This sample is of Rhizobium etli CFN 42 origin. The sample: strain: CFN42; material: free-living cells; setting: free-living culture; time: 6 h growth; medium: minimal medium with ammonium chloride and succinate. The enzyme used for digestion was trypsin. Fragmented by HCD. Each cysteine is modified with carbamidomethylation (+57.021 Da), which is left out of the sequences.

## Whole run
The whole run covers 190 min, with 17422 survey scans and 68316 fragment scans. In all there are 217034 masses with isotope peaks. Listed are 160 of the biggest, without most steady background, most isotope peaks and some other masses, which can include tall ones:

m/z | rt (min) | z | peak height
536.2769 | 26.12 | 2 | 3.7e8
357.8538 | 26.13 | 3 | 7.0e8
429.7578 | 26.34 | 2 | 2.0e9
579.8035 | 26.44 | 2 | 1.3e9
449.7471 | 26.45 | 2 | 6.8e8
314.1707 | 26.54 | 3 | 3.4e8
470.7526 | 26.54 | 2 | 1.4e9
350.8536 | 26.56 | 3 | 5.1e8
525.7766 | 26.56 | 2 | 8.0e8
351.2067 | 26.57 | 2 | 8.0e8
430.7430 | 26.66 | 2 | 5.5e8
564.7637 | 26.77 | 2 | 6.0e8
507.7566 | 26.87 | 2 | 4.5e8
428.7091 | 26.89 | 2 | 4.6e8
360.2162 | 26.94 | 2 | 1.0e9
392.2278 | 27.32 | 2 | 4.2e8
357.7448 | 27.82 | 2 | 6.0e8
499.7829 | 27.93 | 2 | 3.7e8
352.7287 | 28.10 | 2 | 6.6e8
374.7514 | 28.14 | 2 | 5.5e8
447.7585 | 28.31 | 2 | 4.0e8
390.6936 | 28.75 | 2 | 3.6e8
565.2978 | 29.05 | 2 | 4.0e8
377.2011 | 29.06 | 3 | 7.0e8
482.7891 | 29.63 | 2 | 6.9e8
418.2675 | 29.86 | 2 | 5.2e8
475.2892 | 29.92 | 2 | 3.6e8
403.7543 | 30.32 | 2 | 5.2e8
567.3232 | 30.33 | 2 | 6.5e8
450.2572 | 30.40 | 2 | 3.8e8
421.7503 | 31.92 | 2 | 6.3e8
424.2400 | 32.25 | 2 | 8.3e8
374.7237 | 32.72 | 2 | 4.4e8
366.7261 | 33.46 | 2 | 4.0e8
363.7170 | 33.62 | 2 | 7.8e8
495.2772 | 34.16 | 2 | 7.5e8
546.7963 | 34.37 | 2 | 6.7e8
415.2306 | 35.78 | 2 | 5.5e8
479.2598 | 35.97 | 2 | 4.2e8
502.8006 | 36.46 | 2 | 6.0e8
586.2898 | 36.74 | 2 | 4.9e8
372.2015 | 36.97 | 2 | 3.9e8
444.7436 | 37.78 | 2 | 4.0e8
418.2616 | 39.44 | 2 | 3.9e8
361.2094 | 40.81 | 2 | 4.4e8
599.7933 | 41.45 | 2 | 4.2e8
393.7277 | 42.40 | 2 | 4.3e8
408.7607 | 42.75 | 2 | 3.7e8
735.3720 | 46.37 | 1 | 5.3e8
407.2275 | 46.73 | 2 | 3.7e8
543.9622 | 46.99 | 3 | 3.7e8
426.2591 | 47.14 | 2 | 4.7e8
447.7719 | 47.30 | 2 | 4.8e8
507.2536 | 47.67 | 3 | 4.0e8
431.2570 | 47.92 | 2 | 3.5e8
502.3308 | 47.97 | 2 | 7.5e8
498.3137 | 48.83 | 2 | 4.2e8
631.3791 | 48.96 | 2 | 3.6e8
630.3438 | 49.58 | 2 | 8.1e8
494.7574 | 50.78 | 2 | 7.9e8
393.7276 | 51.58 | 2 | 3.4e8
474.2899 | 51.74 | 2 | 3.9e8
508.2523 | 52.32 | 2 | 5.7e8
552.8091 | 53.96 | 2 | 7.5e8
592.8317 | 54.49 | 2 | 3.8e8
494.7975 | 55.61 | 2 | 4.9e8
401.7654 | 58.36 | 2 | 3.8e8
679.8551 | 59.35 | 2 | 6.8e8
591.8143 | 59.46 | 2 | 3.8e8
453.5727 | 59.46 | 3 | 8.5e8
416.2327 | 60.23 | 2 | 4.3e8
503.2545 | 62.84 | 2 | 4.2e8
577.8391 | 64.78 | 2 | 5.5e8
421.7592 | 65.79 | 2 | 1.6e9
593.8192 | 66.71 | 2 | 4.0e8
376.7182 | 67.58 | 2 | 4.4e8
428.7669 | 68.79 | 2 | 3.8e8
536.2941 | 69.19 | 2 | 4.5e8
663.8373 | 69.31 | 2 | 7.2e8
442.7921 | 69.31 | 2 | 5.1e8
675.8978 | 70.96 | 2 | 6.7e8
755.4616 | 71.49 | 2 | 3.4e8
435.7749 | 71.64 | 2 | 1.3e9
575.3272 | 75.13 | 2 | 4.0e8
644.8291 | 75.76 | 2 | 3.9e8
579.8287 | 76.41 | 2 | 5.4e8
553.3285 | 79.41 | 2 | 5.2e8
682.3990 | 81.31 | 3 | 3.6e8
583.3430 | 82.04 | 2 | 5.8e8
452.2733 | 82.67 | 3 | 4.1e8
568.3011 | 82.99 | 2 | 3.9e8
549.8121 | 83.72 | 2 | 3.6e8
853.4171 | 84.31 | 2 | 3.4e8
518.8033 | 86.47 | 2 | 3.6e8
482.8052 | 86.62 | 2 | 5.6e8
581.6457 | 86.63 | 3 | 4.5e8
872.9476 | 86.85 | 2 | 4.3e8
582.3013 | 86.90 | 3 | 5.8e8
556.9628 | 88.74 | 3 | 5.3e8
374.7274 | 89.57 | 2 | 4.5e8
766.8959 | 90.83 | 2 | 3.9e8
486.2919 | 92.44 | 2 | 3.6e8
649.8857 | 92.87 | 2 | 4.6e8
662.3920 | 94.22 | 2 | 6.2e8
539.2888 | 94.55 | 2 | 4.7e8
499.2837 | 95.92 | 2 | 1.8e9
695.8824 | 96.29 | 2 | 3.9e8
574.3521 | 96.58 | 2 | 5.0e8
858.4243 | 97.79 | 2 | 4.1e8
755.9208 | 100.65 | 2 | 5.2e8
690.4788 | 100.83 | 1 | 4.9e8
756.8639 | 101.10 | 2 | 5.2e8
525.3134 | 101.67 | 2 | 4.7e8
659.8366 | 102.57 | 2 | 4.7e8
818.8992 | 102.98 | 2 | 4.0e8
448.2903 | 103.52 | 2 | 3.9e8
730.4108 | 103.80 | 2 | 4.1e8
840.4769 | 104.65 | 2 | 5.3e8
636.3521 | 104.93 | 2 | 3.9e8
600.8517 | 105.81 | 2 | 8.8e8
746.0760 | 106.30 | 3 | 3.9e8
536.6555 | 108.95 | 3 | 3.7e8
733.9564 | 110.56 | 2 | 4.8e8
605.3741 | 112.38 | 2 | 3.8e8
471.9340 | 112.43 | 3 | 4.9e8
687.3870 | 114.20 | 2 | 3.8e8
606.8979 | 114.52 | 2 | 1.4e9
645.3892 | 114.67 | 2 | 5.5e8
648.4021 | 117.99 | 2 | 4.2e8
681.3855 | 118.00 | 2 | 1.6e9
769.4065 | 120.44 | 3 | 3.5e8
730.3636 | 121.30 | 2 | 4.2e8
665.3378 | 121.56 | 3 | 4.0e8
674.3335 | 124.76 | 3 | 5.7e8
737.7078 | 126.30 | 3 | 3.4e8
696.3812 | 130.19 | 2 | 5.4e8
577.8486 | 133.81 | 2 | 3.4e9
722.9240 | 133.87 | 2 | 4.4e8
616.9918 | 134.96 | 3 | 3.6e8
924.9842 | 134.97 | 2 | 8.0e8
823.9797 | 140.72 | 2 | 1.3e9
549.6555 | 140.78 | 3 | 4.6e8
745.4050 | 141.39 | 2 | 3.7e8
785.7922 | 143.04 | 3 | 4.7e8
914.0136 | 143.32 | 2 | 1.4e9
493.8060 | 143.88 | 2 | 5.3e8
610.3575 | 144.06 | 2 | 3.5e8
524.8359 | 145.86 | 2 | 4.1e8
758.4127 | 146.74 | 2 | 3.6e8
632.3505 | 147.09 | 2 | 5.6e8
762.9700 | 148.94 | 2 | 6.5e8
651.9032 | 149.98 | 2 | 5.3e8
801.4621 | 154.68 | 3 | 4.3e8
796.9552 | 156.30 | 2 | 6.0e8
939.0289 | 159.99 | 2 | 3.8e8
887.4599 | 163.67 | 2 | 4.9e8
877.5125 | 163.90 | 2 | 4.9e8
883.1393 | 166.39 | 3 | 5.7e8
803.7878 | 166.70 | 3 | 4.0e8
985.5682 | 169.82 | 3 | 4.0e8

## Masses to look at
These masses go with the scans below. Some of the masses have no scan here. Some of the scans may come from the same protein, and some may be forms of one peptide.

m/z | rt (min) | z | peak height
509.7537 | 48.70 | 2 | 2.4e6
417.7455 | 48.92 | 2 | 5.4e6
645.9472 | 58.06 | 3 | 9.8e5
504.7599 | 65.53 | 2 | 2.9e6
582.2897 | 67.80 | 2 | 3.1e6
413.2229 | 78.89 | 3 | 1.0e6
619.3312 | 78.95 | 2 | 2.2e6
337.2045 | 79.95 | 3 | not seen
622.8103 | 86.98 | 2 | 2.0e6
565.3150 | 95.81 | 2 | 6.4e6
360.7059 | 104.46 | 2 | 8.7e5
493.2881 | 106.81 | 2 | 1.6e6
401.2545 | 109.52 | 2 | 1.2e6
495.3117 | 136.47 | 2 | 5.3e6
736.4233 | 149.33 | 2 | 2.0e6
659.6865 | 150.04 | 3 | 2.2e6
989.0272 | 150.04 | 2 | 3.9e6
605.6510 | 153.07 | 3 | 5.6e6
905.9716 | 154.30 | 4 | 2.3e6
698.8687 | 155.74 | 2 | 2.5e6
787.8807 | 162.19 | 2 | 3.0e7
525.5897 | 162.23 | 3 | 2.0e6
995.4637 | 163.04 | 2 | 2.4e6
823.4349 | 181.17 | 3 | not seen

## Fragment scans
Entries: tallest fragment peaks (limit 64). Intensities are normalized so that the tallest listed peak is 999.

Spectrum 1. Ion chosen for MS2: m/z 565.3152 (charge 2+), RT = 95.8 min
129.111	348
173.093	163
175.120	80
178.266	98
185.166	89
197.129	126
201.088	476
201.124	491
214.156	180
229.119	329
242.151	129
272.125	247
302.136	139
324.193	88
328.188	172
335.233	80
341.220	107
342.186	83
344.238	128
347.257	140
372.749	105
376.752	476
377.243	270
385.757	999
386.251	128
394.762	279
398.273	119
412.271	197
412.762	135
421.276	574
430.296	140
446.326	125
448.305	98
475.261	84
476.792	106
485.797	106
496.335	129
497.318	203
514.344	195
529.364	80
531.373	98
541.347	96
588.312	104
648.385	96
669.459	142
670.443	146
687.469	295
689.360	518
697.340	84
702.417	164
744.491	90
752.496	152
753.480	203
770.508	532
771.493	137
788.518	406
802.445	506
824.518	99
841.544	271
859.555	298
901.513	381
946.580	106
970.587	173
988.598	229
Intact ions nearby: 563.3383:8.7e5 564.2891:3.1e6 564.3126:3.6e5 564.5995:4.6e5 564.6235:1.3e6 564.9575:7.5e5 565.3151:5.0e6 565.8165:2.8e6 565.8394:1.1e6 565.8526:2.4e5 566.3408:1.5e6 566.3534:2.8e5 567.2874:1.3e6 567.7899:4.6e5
Fragment assignments: 175.12 -> y1, 201.12 -> a2, 229.12 -> b2, 328.19 -> b3, 588.31 -> y5, 689.36 -> y6, 802.45 -> y7, 901.51 -> y8
Assignment: DIVITNVAER [firm, 99%]

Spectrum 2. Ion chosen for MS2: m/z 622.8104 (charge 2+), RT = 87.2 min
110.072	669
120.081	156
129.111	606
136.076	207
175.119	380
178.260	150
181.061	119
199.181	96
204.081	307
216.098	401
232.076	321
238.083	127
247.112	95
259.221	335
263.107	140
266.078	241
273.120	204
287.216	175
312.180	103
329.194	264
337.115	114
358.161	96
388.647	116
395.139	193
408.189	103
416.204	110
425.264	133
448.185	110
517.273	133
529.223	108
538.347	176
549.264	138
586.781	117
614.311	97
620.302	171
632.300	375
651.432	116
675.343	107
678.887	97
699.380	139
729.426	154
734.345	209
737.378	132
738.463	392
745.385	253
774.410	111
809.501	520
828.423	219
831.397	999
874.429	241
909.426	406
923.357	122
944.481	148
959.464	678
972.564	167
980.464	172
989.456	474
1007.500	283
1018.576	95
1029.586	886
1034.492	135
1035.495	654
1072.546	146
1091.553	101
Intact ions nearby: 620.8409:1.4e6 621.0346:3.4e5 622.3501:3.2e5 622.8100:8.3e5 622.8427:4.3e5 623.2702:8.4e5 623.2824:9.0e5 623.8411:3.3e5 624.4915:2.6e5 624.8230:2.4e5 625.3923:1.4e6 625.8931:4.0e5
Fragment assignments: 175.12 -> y1, 517.27 -> y5, 632.30 -> y6, 745.39 -> y7, 874.43 -> y8, 989.46 -> y9
Assignment: AALDEIDAAEAR [good, 90%]
Probably co-isolated: SQGYASILLHR (2+, m/z 622.84): 216.10 -> b2, 273.12 -> b3, 312.18 -> y2, 425.26 -> y3, 538.35 -> y4, 651.43 -> y5, 738.46 -> y6, 809.50 -> y7, 972.56 -> y8, 1029.59 -> y9

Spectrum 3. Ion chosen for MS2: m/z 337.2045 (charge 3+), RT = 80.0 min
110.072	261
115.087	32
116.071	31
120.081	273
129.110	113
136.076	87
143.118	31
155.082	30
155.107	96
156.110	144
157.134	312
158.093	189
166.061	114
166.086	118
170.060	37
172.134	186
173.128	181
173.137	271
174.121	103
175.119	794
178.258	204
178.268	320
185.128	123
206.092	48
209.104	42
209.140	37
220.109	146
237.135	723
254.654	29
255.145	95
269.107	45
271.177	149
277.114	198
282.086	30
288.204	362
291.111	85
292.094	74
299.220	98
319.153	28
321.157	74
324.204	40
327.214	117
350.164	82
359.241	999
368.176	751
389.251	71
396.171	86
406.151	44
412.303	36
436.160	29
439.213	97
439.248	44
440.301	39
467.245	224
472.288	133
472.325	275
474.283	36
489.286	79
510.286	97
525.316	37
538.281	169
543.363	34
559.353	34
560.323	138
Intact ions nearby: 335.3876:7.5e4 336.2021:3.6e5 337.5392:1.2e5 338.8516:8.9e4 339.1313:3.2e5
Fragment assignments: 110.07 -> Imm-H, 157.13 -> AI-CO internal, 158.09 -> y1-NH3, 175.12 -> y1, 185.13 -> AI internal, 209.14 -> a2, 237.14 -> b2, 269.11 -> HM internal, 271.18 -> y2-NH3, 288.20 -> y2, 350.16 -> b3-H2O, 359.24 -> y3, 368.18 -> b3, 439.21 -> HMVA internal, 439.25 -> a4, 467.25 -> b4, 472.33 -> y4, 510.29 -> a5, 538.28 -> b5, 543.36 -> y5
Assignment: VHMVAIALR [firm, 99%]

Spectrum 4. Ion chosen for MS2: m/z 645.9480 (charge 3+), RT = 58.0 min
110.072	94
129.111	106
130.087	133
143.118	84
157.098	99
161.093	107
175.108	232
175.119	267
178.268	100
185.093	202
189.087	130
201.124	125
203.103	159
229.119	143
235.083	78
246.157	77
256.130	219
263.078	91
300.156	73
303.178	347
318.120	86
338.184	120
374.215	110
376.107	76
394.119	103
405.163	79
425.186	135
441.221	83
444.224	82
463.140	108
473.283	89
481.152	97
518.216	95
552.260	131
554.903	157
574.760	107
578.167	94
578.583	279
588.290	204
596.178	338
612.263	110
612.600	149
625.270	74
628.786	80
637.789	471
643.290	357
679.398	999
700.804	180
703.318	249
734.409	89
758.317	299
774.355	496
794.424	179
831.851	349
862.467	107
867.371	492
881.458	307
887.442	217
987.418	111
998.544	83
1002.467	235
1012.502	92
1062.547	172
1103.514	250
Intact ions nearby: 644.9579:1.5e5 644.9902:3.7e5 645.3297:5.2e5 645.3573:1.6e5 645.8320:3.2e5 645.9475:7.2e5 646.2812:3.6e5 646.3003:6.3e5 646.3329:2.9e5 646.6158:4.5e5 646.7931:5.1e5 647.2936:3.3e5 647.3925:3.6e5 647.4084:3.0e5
Fragment assignments: 110.07 -> Imm-H, 175.11 -> a2, 175.12 -> y1, 185.09 -> b2-H2O, 203.10 -> b2, 246.16 -> y2, 256.13 -> b3-H2O, 300.16 -> LAD internal, 303.18 -> y3, 425.19 -> y7++, 518.22 -> y9++, 554.90 -> y14+++, 574.76 -> y10++, 578.58 -> y15+++, 612.26 -> y16+++, 612.60 -> y16+++ isotope, 643.29 -> y11++, 700.80 -> y12++, 758.32 -> y13++, 831.85 -> y14++, 867.37 -> y15++
Assignment: TTAFDDHLADCDRN[+0.9840]GAR [firm, 98%]

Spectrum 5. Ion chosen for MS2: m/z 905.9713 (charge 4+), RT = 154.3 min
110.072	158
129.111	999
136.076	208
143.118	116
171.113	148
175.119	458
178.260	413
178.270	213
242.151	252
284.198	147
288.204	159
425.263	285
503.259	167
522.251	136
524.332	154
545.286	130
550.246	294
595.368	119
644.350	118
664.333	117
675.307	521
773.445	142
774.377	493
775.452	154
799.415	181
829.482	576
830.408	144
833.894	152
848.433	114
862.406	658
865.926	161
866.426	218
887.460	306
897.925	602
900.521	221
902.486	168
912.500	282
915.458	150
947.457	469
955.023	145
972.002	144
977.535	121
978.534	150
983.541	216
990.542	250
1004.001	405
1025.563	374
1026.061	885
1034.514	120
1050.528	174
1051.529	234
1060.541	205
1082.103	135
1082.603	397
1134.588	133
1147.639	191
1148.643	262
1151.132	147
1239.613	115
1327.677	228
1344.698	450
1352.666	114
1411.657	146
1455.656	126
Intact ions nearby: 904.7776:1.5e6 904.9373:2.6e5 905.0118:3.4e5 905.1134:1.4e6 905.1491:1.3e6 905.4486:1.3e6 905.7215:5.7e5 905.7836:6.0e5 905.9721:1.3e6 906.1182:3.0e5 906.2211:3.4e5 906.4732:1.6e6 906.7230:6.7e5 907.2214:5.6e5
Fragment assignments: no assignments
Assignment: unidentified

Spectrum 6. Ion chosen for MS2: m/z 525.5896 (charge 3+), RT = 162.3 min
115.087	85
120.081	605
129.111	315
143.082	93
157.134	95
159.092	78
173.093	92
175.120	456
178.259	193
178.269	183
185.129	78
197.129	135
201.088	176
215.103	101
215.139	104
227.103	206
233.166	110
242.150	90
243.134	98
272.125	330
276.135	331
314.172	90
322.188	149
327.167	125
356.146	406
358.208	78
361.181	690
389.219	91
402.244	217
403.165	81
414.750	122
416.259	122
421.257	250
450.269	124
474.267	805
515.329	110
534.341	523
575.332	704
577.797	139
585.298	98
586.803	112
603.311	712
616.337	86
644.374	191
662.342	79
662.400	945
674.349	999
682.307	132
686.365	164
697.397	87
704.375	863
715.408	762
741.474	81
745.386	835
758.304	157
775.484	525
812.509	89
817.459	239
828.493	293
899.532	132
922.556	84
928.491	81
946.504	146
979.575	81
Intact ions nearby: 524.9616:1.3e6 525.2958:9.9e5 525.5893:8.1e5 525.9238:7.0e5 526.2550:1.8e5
Fragment assignments: 159.09 -> Imm-W, 175.12 -> y1, 215.10 -> b2, 272.13 -> b3, 356.15 -> PEE internal, 403.17 -> b4, 575.33 -> y4, 577.80 -> y9-H2O++, 586.80 -> y9++, 686.37 -> y5-H2O, 704.38 -> y5, 758.30 -> b7, 817.46 -> y6, 928.49 -> y7-H2O, 946.50 -> y7
Assignment: VDGMPEEIETLWR [firm, 99%]

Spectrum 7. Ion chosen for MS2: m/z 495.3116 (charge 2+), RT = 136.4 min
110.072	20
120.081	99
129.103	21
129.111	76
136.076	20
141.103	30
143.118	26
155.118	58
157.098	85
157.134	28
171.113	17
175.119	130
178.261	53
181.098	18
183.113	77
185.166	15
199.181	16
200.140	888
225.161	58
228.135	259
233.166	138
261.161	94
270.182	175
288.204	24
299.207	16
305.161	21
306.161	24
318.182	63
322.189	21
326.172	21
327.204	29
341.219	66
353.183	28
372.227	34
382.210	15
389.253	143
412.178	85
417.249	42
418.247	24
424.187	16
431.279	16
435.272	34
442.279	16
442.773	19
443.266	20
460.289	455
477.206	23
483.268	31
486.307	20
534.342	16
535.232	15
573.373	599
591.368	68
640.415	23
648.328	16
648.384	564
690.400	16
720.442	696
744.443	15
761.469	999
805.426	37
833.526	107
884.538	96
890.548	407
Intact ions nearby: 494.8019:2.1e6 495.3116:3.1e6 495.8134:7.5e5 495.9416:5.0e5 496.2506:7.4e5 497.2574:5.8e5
Fragment assignments: 120.08 -> Imm-F, 129.10 -> a2, 143.12 -> GL-CO internal, 157.10 -> b2, 171.11 -> GL internal, 175.12 -> y1, 233.17 -> LF-CO internal, 261.16 -> LF internal, 270.18 -> b3, 288.20 -> y2, 318.18 -> GLF internal, 372.23 -> y3-NH3, 389.25 -> y3, 417.25 -> b4, 442.28 -> y4-H2O, 443.27 -> y4-NH3, 460.29 -> y4, 486.31 -> prec-H2O++, 573.37 -> y5, 720.44 -> y6, 833.53 -> y7, 890.55 -> y8
Assignment: VGLFIATLR [firm, 99%]

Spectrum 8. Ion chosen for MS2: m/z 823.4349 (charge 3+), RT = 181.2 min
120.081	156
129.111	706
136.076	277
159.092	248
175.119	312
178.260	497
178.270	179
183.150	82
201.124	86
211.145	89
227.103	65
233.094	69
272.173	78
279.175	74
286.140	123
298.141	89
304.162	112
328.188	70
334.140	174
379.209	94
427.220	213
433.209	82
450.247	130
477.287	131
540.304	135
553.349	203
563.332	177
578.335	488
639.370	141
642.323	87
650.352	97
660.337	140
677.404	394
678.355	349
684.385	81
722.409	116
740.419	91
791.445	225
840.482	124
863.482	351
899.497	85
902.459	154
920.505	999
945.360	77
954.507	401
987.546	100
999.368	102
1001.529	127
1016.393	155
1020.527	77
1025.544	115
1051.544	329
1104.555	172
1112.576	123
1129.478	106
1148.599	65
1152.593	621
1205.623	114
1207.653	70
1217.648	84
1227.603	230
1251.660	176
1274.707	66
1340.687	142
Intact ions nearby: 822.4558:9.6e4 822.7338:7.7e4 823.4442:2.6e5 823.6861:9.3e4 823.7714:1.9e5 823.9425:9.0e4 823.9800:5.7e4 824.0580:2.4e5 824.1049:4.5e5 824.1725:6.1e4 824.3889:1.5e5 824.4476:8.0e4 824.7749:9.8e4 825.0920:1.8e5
Fragment assignments: no assignments
Assignment: unknown

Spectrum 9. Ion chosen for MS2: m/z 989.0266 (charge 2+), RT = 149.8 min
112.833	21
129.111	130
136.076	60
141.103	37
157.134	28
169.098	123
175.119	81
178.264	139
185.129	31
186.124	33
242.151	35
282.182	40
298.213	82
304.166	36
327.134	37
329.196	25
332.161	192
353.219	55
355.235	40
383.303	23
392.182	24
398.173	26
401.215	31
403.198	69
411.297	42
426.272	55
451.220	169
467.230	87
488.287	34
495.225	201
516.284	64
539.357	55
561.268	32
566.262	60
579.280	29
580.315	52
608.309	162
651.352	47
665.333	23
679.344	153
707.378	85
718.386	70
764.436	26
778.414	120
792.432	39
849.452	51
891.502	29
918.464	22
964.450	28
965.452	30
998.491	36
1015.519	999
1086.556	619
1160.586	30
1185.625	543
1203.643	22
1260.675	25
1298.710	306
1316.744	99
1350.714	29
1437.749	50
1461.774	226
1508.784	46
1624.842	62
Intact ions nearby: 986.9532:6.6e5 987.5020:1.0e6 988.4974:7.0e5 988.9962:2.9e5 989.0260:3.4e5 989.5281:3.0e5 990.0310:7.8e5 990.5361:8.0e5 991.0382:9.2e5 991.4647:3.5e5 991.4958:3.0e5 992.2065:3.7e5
Fragment assignments: 136.08 -> Imm-Y, 141.10 -> PA-CO internal, 157.13 -> a2, 169.10 -> PA internal, 175.12 -> y1, 185.13 -> b2, 282.18 -> b3, 327.13 -> YY internal, 332.16 -> PAY internal, 353.22 -> b4, 398.17 -> AYY internal, 451.22 -> y9-NH3++, 488.29 -> a5, 495.23 -> PAYY internal, 516.28 -> b5, 608.31 -> PAYYI internal, 651.35 -> a6, 679.34 -> b6, 707.38 -> PAYYIV internal, 718.39 -> y7, 764.44 -> a7, 792.43 -> b7, 891.50 -> b8, 918.46 -> y9, 998.49 -> y10-NH3, 1015.52 -> y10, 1086.56 -> y11, 1185.63 -> y12, 1298.71 -> y13, 1461.77 -> y14, 1624.84 -> y15
Assignment: ALPAYYIVAPAEASSNLAR [firm, 99%]

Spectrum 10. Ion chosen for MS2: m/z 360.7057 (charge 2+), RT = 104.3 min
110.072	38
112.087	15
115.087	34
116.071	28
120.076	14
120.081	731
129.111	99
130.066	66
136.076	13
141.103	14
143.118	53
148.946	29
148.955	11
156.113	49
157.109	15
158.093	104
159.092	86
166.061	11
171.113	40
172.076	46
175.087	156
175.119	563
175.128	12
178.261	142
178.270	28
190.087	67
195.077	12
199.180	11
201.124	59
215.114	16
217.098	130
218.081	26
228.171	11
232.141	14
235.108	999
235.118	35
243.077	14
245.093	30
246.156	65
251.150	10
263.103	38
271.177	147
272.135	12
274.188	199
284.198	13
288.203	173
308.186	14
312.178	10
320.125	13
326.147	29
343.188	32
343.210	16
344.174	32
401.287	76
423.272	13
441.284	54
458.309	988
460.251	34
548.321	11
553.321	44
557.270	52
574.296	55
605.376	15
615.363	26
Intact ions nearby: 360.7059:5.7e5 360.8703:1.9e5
Fragment assignments: no assignments
Assignment: no reliable match

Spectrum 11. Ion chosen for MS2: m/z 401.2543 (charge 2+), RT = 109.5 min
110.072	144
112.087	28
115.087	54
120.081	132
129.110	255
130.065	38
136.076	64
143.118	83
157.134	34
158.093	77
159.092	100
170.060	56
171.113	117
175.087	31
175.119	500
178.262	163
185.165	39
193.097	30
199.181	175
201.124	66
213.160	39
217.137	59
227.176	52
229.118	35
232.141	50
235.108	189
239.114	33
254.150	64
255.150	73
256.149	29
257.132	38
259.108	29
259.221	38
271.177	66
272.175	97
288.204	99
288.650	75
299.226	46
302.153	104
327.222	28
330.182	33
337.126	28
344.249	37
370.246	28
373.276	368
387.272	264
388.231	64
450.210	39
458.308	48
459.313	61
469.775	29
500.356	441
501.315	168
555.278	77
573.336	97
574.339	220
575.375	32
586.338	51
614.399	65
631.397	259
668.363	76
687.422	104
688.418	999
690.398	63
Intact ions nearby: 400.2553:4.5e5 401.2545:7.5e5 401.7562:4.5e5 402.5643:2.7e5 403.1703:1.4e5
Fragment assignments: 112.09 -> Imm-R-NH3, 143.12 -> a2, 158.09 -> y1-NH3, 171.11 -> b2, 175.12 -> y1, 185.17 -> LV-CO internal, 213.16 -> LV internal, 271.18 -> y2-NH3, 288.20 -> y2, 302.15 -> b3, 370.25 -> y3-NH3, 387.27 -> y3, 500.36 -> y4, 631.40 -> y5, 688.42 -> y6
Assignment: LGMLVLR [firm, 99%]

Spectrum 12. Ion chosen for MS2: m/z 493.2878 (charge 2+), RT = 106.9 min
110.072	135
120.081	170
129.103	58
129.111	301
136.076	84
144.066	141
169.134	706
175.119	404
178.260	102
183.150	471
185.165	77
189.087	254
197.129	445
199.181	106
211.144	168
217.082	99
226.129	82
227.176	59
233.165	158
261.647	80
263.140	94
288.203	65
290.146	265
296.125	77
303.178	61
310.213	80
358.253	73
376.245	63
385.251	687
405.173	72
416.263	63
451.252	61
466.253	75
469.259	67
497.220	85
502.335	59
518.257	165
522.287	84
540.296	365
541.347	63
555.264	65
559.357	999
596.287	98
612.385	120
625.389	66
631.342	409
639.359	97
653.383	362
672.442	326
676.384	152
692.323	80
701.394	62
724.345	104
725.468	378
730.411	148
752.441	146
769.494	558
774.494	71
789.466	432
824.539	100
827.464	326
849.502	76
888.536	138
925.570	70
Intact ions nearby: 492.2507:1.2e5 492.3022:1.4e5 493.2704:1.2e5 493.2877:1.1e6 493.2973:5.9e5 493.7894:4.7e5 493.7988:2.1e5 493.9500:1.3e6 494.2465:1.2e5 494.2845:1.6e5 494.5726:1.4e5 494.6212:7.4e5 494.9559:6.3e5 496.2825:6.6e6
Fragment assignments: 175.12 -> y1, 189.09 -> a2, 217.08 -> b2, 288.20 -> y2, 296.13 -> b3-H2O, 376.25 -> y7-H2O++, 385.25 -> y7++, 502.34 -> y4, 541.35 -> y5-H2O, 559.36 -> y5, 672.44 -> y6, 769.49 -> y7
Assignment: DTPIGTIIR [firm, 99%]

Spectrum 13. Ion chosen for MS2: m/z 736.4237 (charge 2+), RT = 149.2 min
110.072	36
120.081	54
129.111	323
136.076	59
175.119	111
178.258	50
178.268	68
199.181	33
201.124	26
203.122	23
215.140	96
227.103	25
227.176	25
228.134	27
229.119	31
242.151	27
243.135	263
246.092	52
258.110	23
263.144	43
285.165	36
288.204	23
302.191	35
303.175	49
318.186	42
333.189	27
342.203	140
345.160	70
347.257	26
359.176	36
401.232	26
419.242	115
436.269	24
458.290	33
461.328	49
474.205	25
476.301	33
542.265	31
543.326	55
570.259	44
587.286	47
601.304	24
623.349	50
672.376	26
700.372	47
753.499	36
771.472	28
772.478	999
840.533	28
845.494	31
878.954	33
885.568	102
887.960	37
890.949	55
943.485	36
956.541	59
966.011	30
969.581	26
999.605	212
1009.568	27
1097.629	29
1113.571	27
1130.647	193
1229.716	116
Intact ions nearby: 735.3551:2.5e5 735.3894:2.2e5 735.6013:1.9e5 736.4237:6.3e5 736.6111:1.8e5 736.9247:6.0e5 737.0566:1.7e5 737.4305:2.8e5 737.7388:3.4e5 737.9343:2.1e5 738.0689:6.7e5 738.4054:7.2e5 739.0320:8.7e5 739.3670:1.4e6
Fragment assignments: no assignments
Assignment: unknown

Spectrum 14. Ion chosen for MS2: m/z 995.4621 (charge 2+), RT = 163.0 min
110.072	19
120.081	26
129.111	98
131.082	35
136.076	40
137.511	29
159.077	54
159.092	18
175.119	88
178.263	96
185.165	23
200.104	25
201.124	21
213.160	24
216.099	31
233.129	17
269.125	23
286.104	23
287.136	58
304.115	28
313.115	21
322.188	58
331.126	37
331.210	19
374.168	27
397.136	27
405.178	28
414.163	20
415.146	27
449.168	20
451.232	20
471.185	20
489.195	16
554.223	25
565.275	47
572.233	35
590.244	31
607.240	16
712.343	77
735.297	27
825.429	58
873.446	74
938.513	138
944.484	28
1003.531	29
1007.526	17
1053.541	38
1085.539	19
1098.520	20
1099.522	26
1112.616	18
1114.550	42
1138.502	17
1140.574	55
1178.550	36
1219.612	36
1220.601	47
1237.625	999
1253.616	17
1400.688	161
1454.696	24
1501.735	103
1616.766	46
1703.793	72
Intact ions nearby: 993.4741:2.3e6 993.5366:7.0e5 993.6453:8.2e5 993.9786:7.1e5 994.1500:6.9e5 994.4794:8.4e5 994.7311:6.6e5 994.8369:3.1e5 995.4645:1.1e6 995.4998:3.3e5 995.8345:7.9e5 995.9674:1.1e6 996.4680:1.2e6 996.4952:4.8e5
Fragment assignments: 120.08 -> Imm-F, 131.08 -> a2, 136.08 -> Imm-Y, 159.08 -> b2, 175.12 -> y1, 200.10 -> AQ internal, 216.10 -> QS internal, 269.13 -> b3-H2O, 286.10 -> SDT-H2O internal, 287.14 -> b3, 304.12 -> SDT internal, 313.12 -> QSD-H2O internal, 322.19 -> y2, 331.13 -> QSD internal, 374.17 -> b4, 451.23 -> y3, 471.19 -> b5-H2O, 489.20 -> b5, 565.28 -> y4, 572.23 -> b6-H2O, 590.24 -> b6, 712.34 -> y5, 735.30 -> b7-H2O, 825.43 -> y6, 938.51 -> y7, 1053.54 -> y8, 1140.57 -> y9, 1219.61 -> y10-H2O, 1220.60 -> y10-NH3, 1237.63 -> y10, 1400.69 -> y11, 1501.74 -> y12, 1616.77 -> y13, 1703.79 -> y14
Assignment: SAQSDTYPSDLLFNEFR [firm, 99%]

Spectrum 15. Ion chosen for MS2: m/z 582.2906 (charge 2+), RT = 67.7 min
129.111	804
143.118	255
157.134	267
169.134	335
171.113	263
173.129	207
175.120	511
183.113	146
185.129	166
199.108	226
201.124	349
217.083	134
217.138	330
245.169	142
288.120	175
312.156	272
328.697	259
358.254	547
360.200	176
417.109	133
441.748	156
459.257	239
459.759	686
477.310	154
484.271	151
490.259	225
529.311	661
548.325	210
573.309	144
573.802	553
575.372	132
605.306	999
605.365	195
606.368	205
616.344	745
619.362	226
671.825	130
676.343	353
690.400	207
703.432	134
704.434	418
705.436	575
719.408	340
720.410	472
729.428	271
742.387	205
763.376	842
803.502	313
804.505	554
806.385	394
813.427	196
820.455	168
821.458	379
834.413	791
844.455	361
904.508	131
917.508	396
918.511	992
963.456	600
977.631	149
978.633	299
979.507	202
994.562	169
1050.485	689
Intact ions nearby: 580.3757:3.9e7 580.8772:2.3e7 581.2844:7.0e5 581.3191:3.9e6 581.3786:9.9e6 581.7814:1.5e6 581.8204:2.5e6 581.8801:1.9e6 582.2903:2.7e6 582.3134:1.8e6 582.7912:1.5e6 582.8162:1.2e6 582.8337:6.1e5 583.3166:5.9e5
Fragment assignments: 173.13 -> a2, 175.12 -> y1, 183.11 -> b2-H2O, 201.12 -> b2, 288.12 -> SEA internal, 312.16 -> b3-H2O, 605.31 -> y5, 676.34 -> y6, 763.38 -> y7, 834.41 -> y8, 963.46 -> y9, 1050.49 -> y10
Assignment: ISEASAPFGER [firm, 99%]

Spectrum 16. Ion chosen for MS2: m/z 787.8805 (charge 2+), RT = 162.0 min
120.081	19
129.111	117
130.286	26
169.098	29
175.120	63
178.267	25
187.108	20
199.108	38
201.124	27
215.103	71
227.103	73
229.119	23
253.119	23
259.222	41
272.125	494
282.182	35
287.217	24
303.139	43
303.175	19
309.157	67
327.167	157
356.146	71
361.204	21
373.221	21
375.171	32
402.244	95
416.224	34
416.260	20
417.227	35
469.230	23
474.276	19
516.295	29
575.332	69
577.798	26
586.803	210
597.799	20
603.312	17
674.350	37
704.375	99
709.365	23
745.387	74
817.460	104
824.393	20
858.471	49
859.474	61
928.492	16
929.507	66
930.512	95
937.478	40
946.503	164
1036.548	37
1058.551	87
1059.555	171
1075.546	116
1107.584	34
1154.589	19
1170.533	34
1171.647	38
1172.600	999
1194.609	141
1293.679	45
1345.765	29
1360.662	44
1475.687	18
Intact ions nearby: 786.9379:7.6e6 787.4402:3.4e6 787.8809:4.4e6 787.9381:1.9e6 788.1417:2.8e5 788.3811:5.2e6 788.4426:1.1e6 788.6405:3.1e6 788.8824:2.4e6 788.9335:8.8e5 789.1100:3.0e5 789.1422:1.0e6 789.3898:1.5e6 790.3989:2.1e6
Same neutral mass as scan 6, in a different charge state and at about the same time. Shared peaks include that scan's b2, b3, y1, y4, y5, y6, y7 and y9++.
Fragment assignments: 175.12 -> y1, 187.11 -> a2, 199.11 -> PE-CO internal, 215.10 -> b2, 227.10 -> PE internal, 272.13 -> b3, 356.15 -> PEE internal, 361.20 -> y2, 469.23 -> PEEI internal, 575.33 -> y4, 577.80 -> y9-H2O++, 586.80 -> y9++, 704.38 -> y5, 817.46 -> y6, 928.49 -> y7-H2O, 946.50 -> y7, 1075.55 -> y8, 1154.59 -> y9-H2O, 1172.60 -> y9, 1360.66 -> y11, 1475.69 -> y12
Assignment: VDGMPEEIETLWR [firm, 99%]
Probably co-isolated: APLVSAVLDNLGYSR (2+, m/z 787.93): 169.10 -> b2, 282.18 -> b3, 709.37 -> y6, 824.39 -> y7, 937.48 -> y8, 1036.55 -> y9, 1107.58 -> y10, 1194.61 -> y11, 1293.68 -> y12

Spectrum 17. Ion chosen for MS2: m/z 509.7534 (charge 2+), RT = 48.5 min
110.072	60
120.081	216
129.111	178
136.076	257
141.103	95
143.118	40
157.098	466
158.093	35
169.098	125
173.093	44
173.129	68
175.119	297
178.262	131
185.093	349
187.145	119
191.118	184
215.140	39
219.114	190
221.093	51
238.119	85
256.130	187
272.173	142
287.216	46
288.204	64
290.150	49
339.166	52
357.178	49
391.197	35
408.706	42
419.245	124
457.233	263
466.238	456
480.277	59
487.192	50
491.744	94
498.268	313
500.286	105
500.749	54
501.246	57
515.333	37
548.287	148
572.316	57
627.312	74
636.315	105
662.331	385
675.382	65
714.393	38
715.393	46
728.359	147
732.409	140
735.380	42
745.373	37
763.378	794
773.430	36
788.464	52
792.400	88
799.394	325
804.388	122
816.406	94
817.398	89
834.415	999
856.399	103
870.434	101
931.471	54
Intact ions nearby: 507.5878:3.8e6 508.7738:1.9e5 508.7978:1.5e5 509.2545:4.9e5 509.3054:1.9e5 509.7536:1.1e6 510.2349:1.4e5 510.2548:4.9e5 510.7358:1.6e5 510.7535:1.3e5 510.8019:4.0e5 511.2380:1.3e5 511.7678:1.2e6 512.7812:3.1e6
Fragment assignments: 141.10 -> PA-CO internal, 157.10 -> a2, 158.09 -> y1-NH3, 169.10 -> PA internal, 173.09 -> AT internal, 175.12 -> y1, 185.09 -> b2, 238.12 -> b3-H2O, 256.13 -> b3, 288.20 -> y2, 339.17 -> b4-H2O, 357.18 -> b4, 408.71 -> y7-H2O++, 419.25 -> y3, 457.23 -> y8-H2O++, 466.24 -> y8++, 500.75 -> prec-H2O++, 501.25 -> prec-H2O++ isotope, 548.29 -> y4, 662.33 -> y5, 745.37 -> y6-H2O, 763.38 -> y6, 816.41 -> y7-H2O, 834.42 -> y7, 931.47 -> y8
Assignment: SPATNEMLR [firm, 99%]
Probably co-isolated: FAATEPEPR (2+, m/z 509.26): 219.11 -> b2, 272.17 -> y2, 290.15 -> b3, 391.20 -> b4, 498.27 -> y4, 627.31 -> y5, 728.36 -> y6, 799.39 -> y7, 870.43 -> y8

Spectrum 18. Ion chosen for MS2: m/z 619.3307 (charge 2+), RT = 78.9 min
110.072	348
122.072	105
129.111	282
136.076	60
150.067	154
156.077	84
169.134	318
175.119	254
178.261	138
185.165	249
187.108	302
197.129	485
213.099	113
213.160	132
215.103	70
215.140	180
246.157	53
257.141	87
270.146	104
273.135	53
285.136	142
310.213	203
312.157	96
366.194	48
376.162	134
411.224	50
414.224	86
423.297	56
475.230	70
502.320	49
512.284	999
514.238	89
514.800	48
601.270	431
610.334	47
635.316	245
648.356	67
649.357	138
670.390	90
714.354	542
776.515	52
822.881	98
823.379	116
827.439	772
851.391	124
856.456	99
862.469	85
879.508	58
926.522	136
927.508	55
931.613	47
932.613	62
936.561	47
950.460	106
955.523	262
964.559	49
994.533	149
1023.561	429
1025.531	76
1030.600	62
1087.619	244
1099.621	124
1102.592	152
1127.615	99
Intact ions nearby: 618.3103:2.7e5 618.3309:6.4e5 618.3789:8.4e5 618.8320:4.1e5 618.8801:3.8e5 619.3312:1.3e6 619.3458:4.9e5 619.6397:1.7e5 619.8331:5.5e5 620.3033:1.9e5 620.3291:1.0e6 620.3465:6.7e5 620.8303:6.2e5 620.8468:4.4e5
Fragment assignments: 110.07 -> Imm-H, 169.13 -> VP-CO internal, 175.12 -> y1, 185.17 -> VI-CO internal, 187.11 -> a2, 197.13 -> VP internal, 213.16 -> VI internal, 215.10 -> b2, 310.21 -> PVI internal, 312.16 -> b3, 411.22 -> b4, 414.22 -> y7++, 423.30 -> PVIL internal, 512.28 -> y9++, 514.24 -> y4, 601.27 -> y5, 714.35 -> y6, 827.44 -> y7, 1023.56 -> y9
Assignment: DVPVILSSHDR [firm, 99%]
Probably co-isolated: HFVADIGPVER (2+, m/z 620.33): 285.14 -> b2, 670.39 -> y6, 856.46 -> y8, 955.52 -> y9, 1102.59 -> y10

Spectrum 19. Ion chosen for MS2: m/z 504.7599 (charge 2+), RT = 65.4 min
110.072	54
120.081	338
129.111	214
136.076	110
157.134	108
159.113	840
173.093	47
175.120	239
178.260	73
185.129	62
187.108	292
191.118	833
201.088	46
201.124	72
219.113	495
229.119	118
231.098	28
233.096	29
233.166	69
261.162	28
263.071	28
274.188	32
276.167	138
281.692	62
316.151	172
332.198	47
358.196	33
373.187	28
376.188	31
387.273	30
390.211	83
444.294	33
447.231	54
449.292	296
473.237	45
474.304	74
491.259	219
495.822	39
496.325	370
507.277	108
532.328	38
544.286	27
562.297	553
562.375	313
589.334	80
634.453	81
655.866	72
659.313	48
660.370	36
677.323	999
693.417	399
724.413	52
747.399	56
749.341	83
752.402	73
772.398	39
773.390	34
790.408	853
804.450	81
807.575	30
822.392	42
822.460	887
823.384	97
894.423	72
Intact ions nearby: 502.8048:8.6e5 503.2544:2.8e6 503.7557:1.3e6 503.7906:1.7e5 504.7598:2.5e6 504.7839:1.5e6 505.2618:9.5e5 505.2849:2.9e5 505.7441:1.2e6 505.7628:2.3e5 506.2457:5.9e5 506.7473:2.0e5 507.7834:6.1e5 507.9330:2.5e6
Fragment assignments: 120.08 -> Imm-F, 173.09 -> AT internal, 175.12 -> y1, 191.12 -> a2, 201.12 -> LD-CO internal, 219.11 -> b2, 229.12 -> LD internal, 233.17 -> FL-CO internal, 261.16 -> FL internal, 332.20 -> b3, 373.19 -> y3-NH3, 376.19 -> FLD internal, 390.21 -> y3, 491.26 -> y4, 544.29 -> y5-H2O, 562.30 -> y5, 659.31 -> y6-H2O, 677.32 -> y6, 772.40 -> y7-H2O, 790.41 -> y7
Assignment: AFLDATTNR [firm, 98%]

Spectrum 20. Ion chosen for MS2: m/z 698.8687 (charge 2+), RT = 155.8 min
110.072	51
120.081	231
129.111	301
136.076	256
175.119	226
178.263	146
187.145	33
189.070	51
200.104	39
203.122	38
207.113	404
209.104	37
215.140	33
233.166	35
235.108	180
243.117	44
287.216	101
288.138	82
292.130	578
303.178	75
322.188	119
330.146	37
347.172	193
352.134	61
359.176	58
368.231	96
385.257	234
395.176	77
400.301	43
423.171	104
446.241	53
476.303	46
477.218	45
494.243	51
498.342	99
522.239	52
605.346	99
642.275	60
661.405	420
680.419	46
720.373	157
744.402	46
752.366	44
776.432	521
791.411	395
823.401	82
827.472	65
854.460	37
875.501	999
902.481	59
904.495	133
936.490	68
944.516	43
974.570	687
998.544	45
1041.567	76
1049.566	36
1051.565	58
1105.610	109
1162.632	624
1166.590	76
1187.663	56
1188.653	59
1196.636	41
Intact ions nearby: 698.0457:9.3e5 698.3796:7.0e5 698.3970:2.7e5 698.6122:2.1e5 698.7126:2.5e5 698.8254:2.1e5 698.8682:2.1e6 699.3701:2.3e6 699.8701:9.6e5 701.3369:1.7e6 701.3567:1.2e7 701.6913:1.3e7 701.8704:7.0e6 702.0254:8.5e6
Fragment assignments: 136.08 -> Imm-Y, 175.12 -> y1, 189.07 -> GM internal, 207.11 -> a2, 235.11 -> b2, 288.14 -> GMV internal, 292.13 -> b3, 352.13 -> YGM internal, 368.23 -> y3-NH3, 385.26 -> y3, 395.18 -> a4, 423.17 -> b4, 494.24 -> a5, 498.34 -> y4, 522.24 -> b5, 661.41 -> y5, 776.43 -> y6, 875.50 -> y7, 974.57 -> y8, 1105.61 -> y9, 1162.63 -> y10
Assignment: AYGMVVDYLPIR [firm, 99%]

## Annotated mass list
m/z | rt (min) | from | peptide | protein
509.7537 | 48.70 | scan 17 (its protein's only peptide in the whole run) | SPATNEMLR | Murein endopeptidase K (Q2K4D3) (rests on one peptide)
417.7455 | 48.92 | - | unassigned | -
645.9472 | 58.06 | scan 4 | TTAFDDHLADCDRN[+0.9840]GAR | Probable arylesterase protein (Q2K8W4)
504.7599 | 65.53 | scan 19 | AFLDATTNR | Probable ABC transporter, ATP-binding protein (Q2KB02)
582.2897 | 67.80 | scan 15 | ISEASAPFGER | Transcriptional regulator protein, LuxR family (Q2KCJ2)
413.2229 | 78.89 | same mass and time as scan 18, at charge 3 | DVPVILSSHDR | Probable ABC transporter, ATP-binding protein (Q2KB02)
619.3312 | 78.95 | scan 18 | DVPVILSSHDR | Probable ABC transporter, ATP-binding protein (Q2KB02)
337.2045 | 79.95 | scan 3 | VHMVAIALR | Transcriptional regulator protein, LuxR family (Q2KCJ2)
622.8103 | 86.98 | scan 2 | AALDEIDAAEAR | Probable ABC transporter, ATP-binding protein (Q2KB02)
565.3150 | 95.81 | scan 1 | DIVITNVAER | Transcriptional regulator protein, LuxR family (Q2KCJ2)
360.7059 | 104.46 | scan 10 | unassigned | -
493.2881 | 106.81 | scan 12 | DTPIGTIIR | Probable ABC transporter, ATP-binding protein (Q2KB02)
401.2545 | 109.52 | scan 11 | LGMLVLR | Probable ABC transporter, ATP-binding protein (Q2KB02)
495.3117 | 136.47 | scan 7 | VGLFIATLR | Transcriptional regulator protein, LuxR family (Q2KCJ2)
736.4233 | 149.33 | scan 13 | unassigned | -
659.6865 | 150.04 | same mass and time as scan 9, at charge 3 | ALPAYYIVAPAEASSNLAR | gatA
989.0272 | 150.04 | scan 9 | ALPAYYIVAPAEASSNLAR | gatA
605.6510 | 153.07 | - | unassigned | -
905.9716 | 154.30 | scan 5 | unassigned | -
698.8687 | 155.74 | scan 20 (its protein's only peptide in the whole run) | AYGMVVDYLPIR | afuA3 (rests on one peptide)
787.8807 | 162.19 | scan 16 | VDGMPEEIETLWR | gatA
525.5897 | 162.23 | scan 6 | VDGMPEEIETLWR | gatA
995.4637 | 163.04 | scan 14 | SAQSDTYPSDLLFNEFR | Transcriptional regulator protein, LuxR family (Q2KCJ2)
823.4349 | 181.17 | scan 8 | unassigned | -

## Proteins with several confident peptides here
- Scans 1, 3, 7, 14 and 15: 5 peptides of Transcriptional regulator protein, LuxR family (RHE_CH00628, Q2KCJ2). These scans cover residues 45-65, 67-75, 97-113 and 221-229 of its 234 residues.
- Scans 2, 11, 12, 18 and 19: 5 peptides of Probable ABC transporter, ATP-binding protein (RHE_CH01179, Q2KB02). These scans cover residues 172-191, 212-223, 379-387 and 425-431 of its 506 residues.
- Scans 6, 9 and 16: 2 peptides of Glutamyl-tRNA(Gln) amidotransferase subunit A (gatA, Q2K939). These scans cover residues 274-286 and 310-328 of its 493 residues.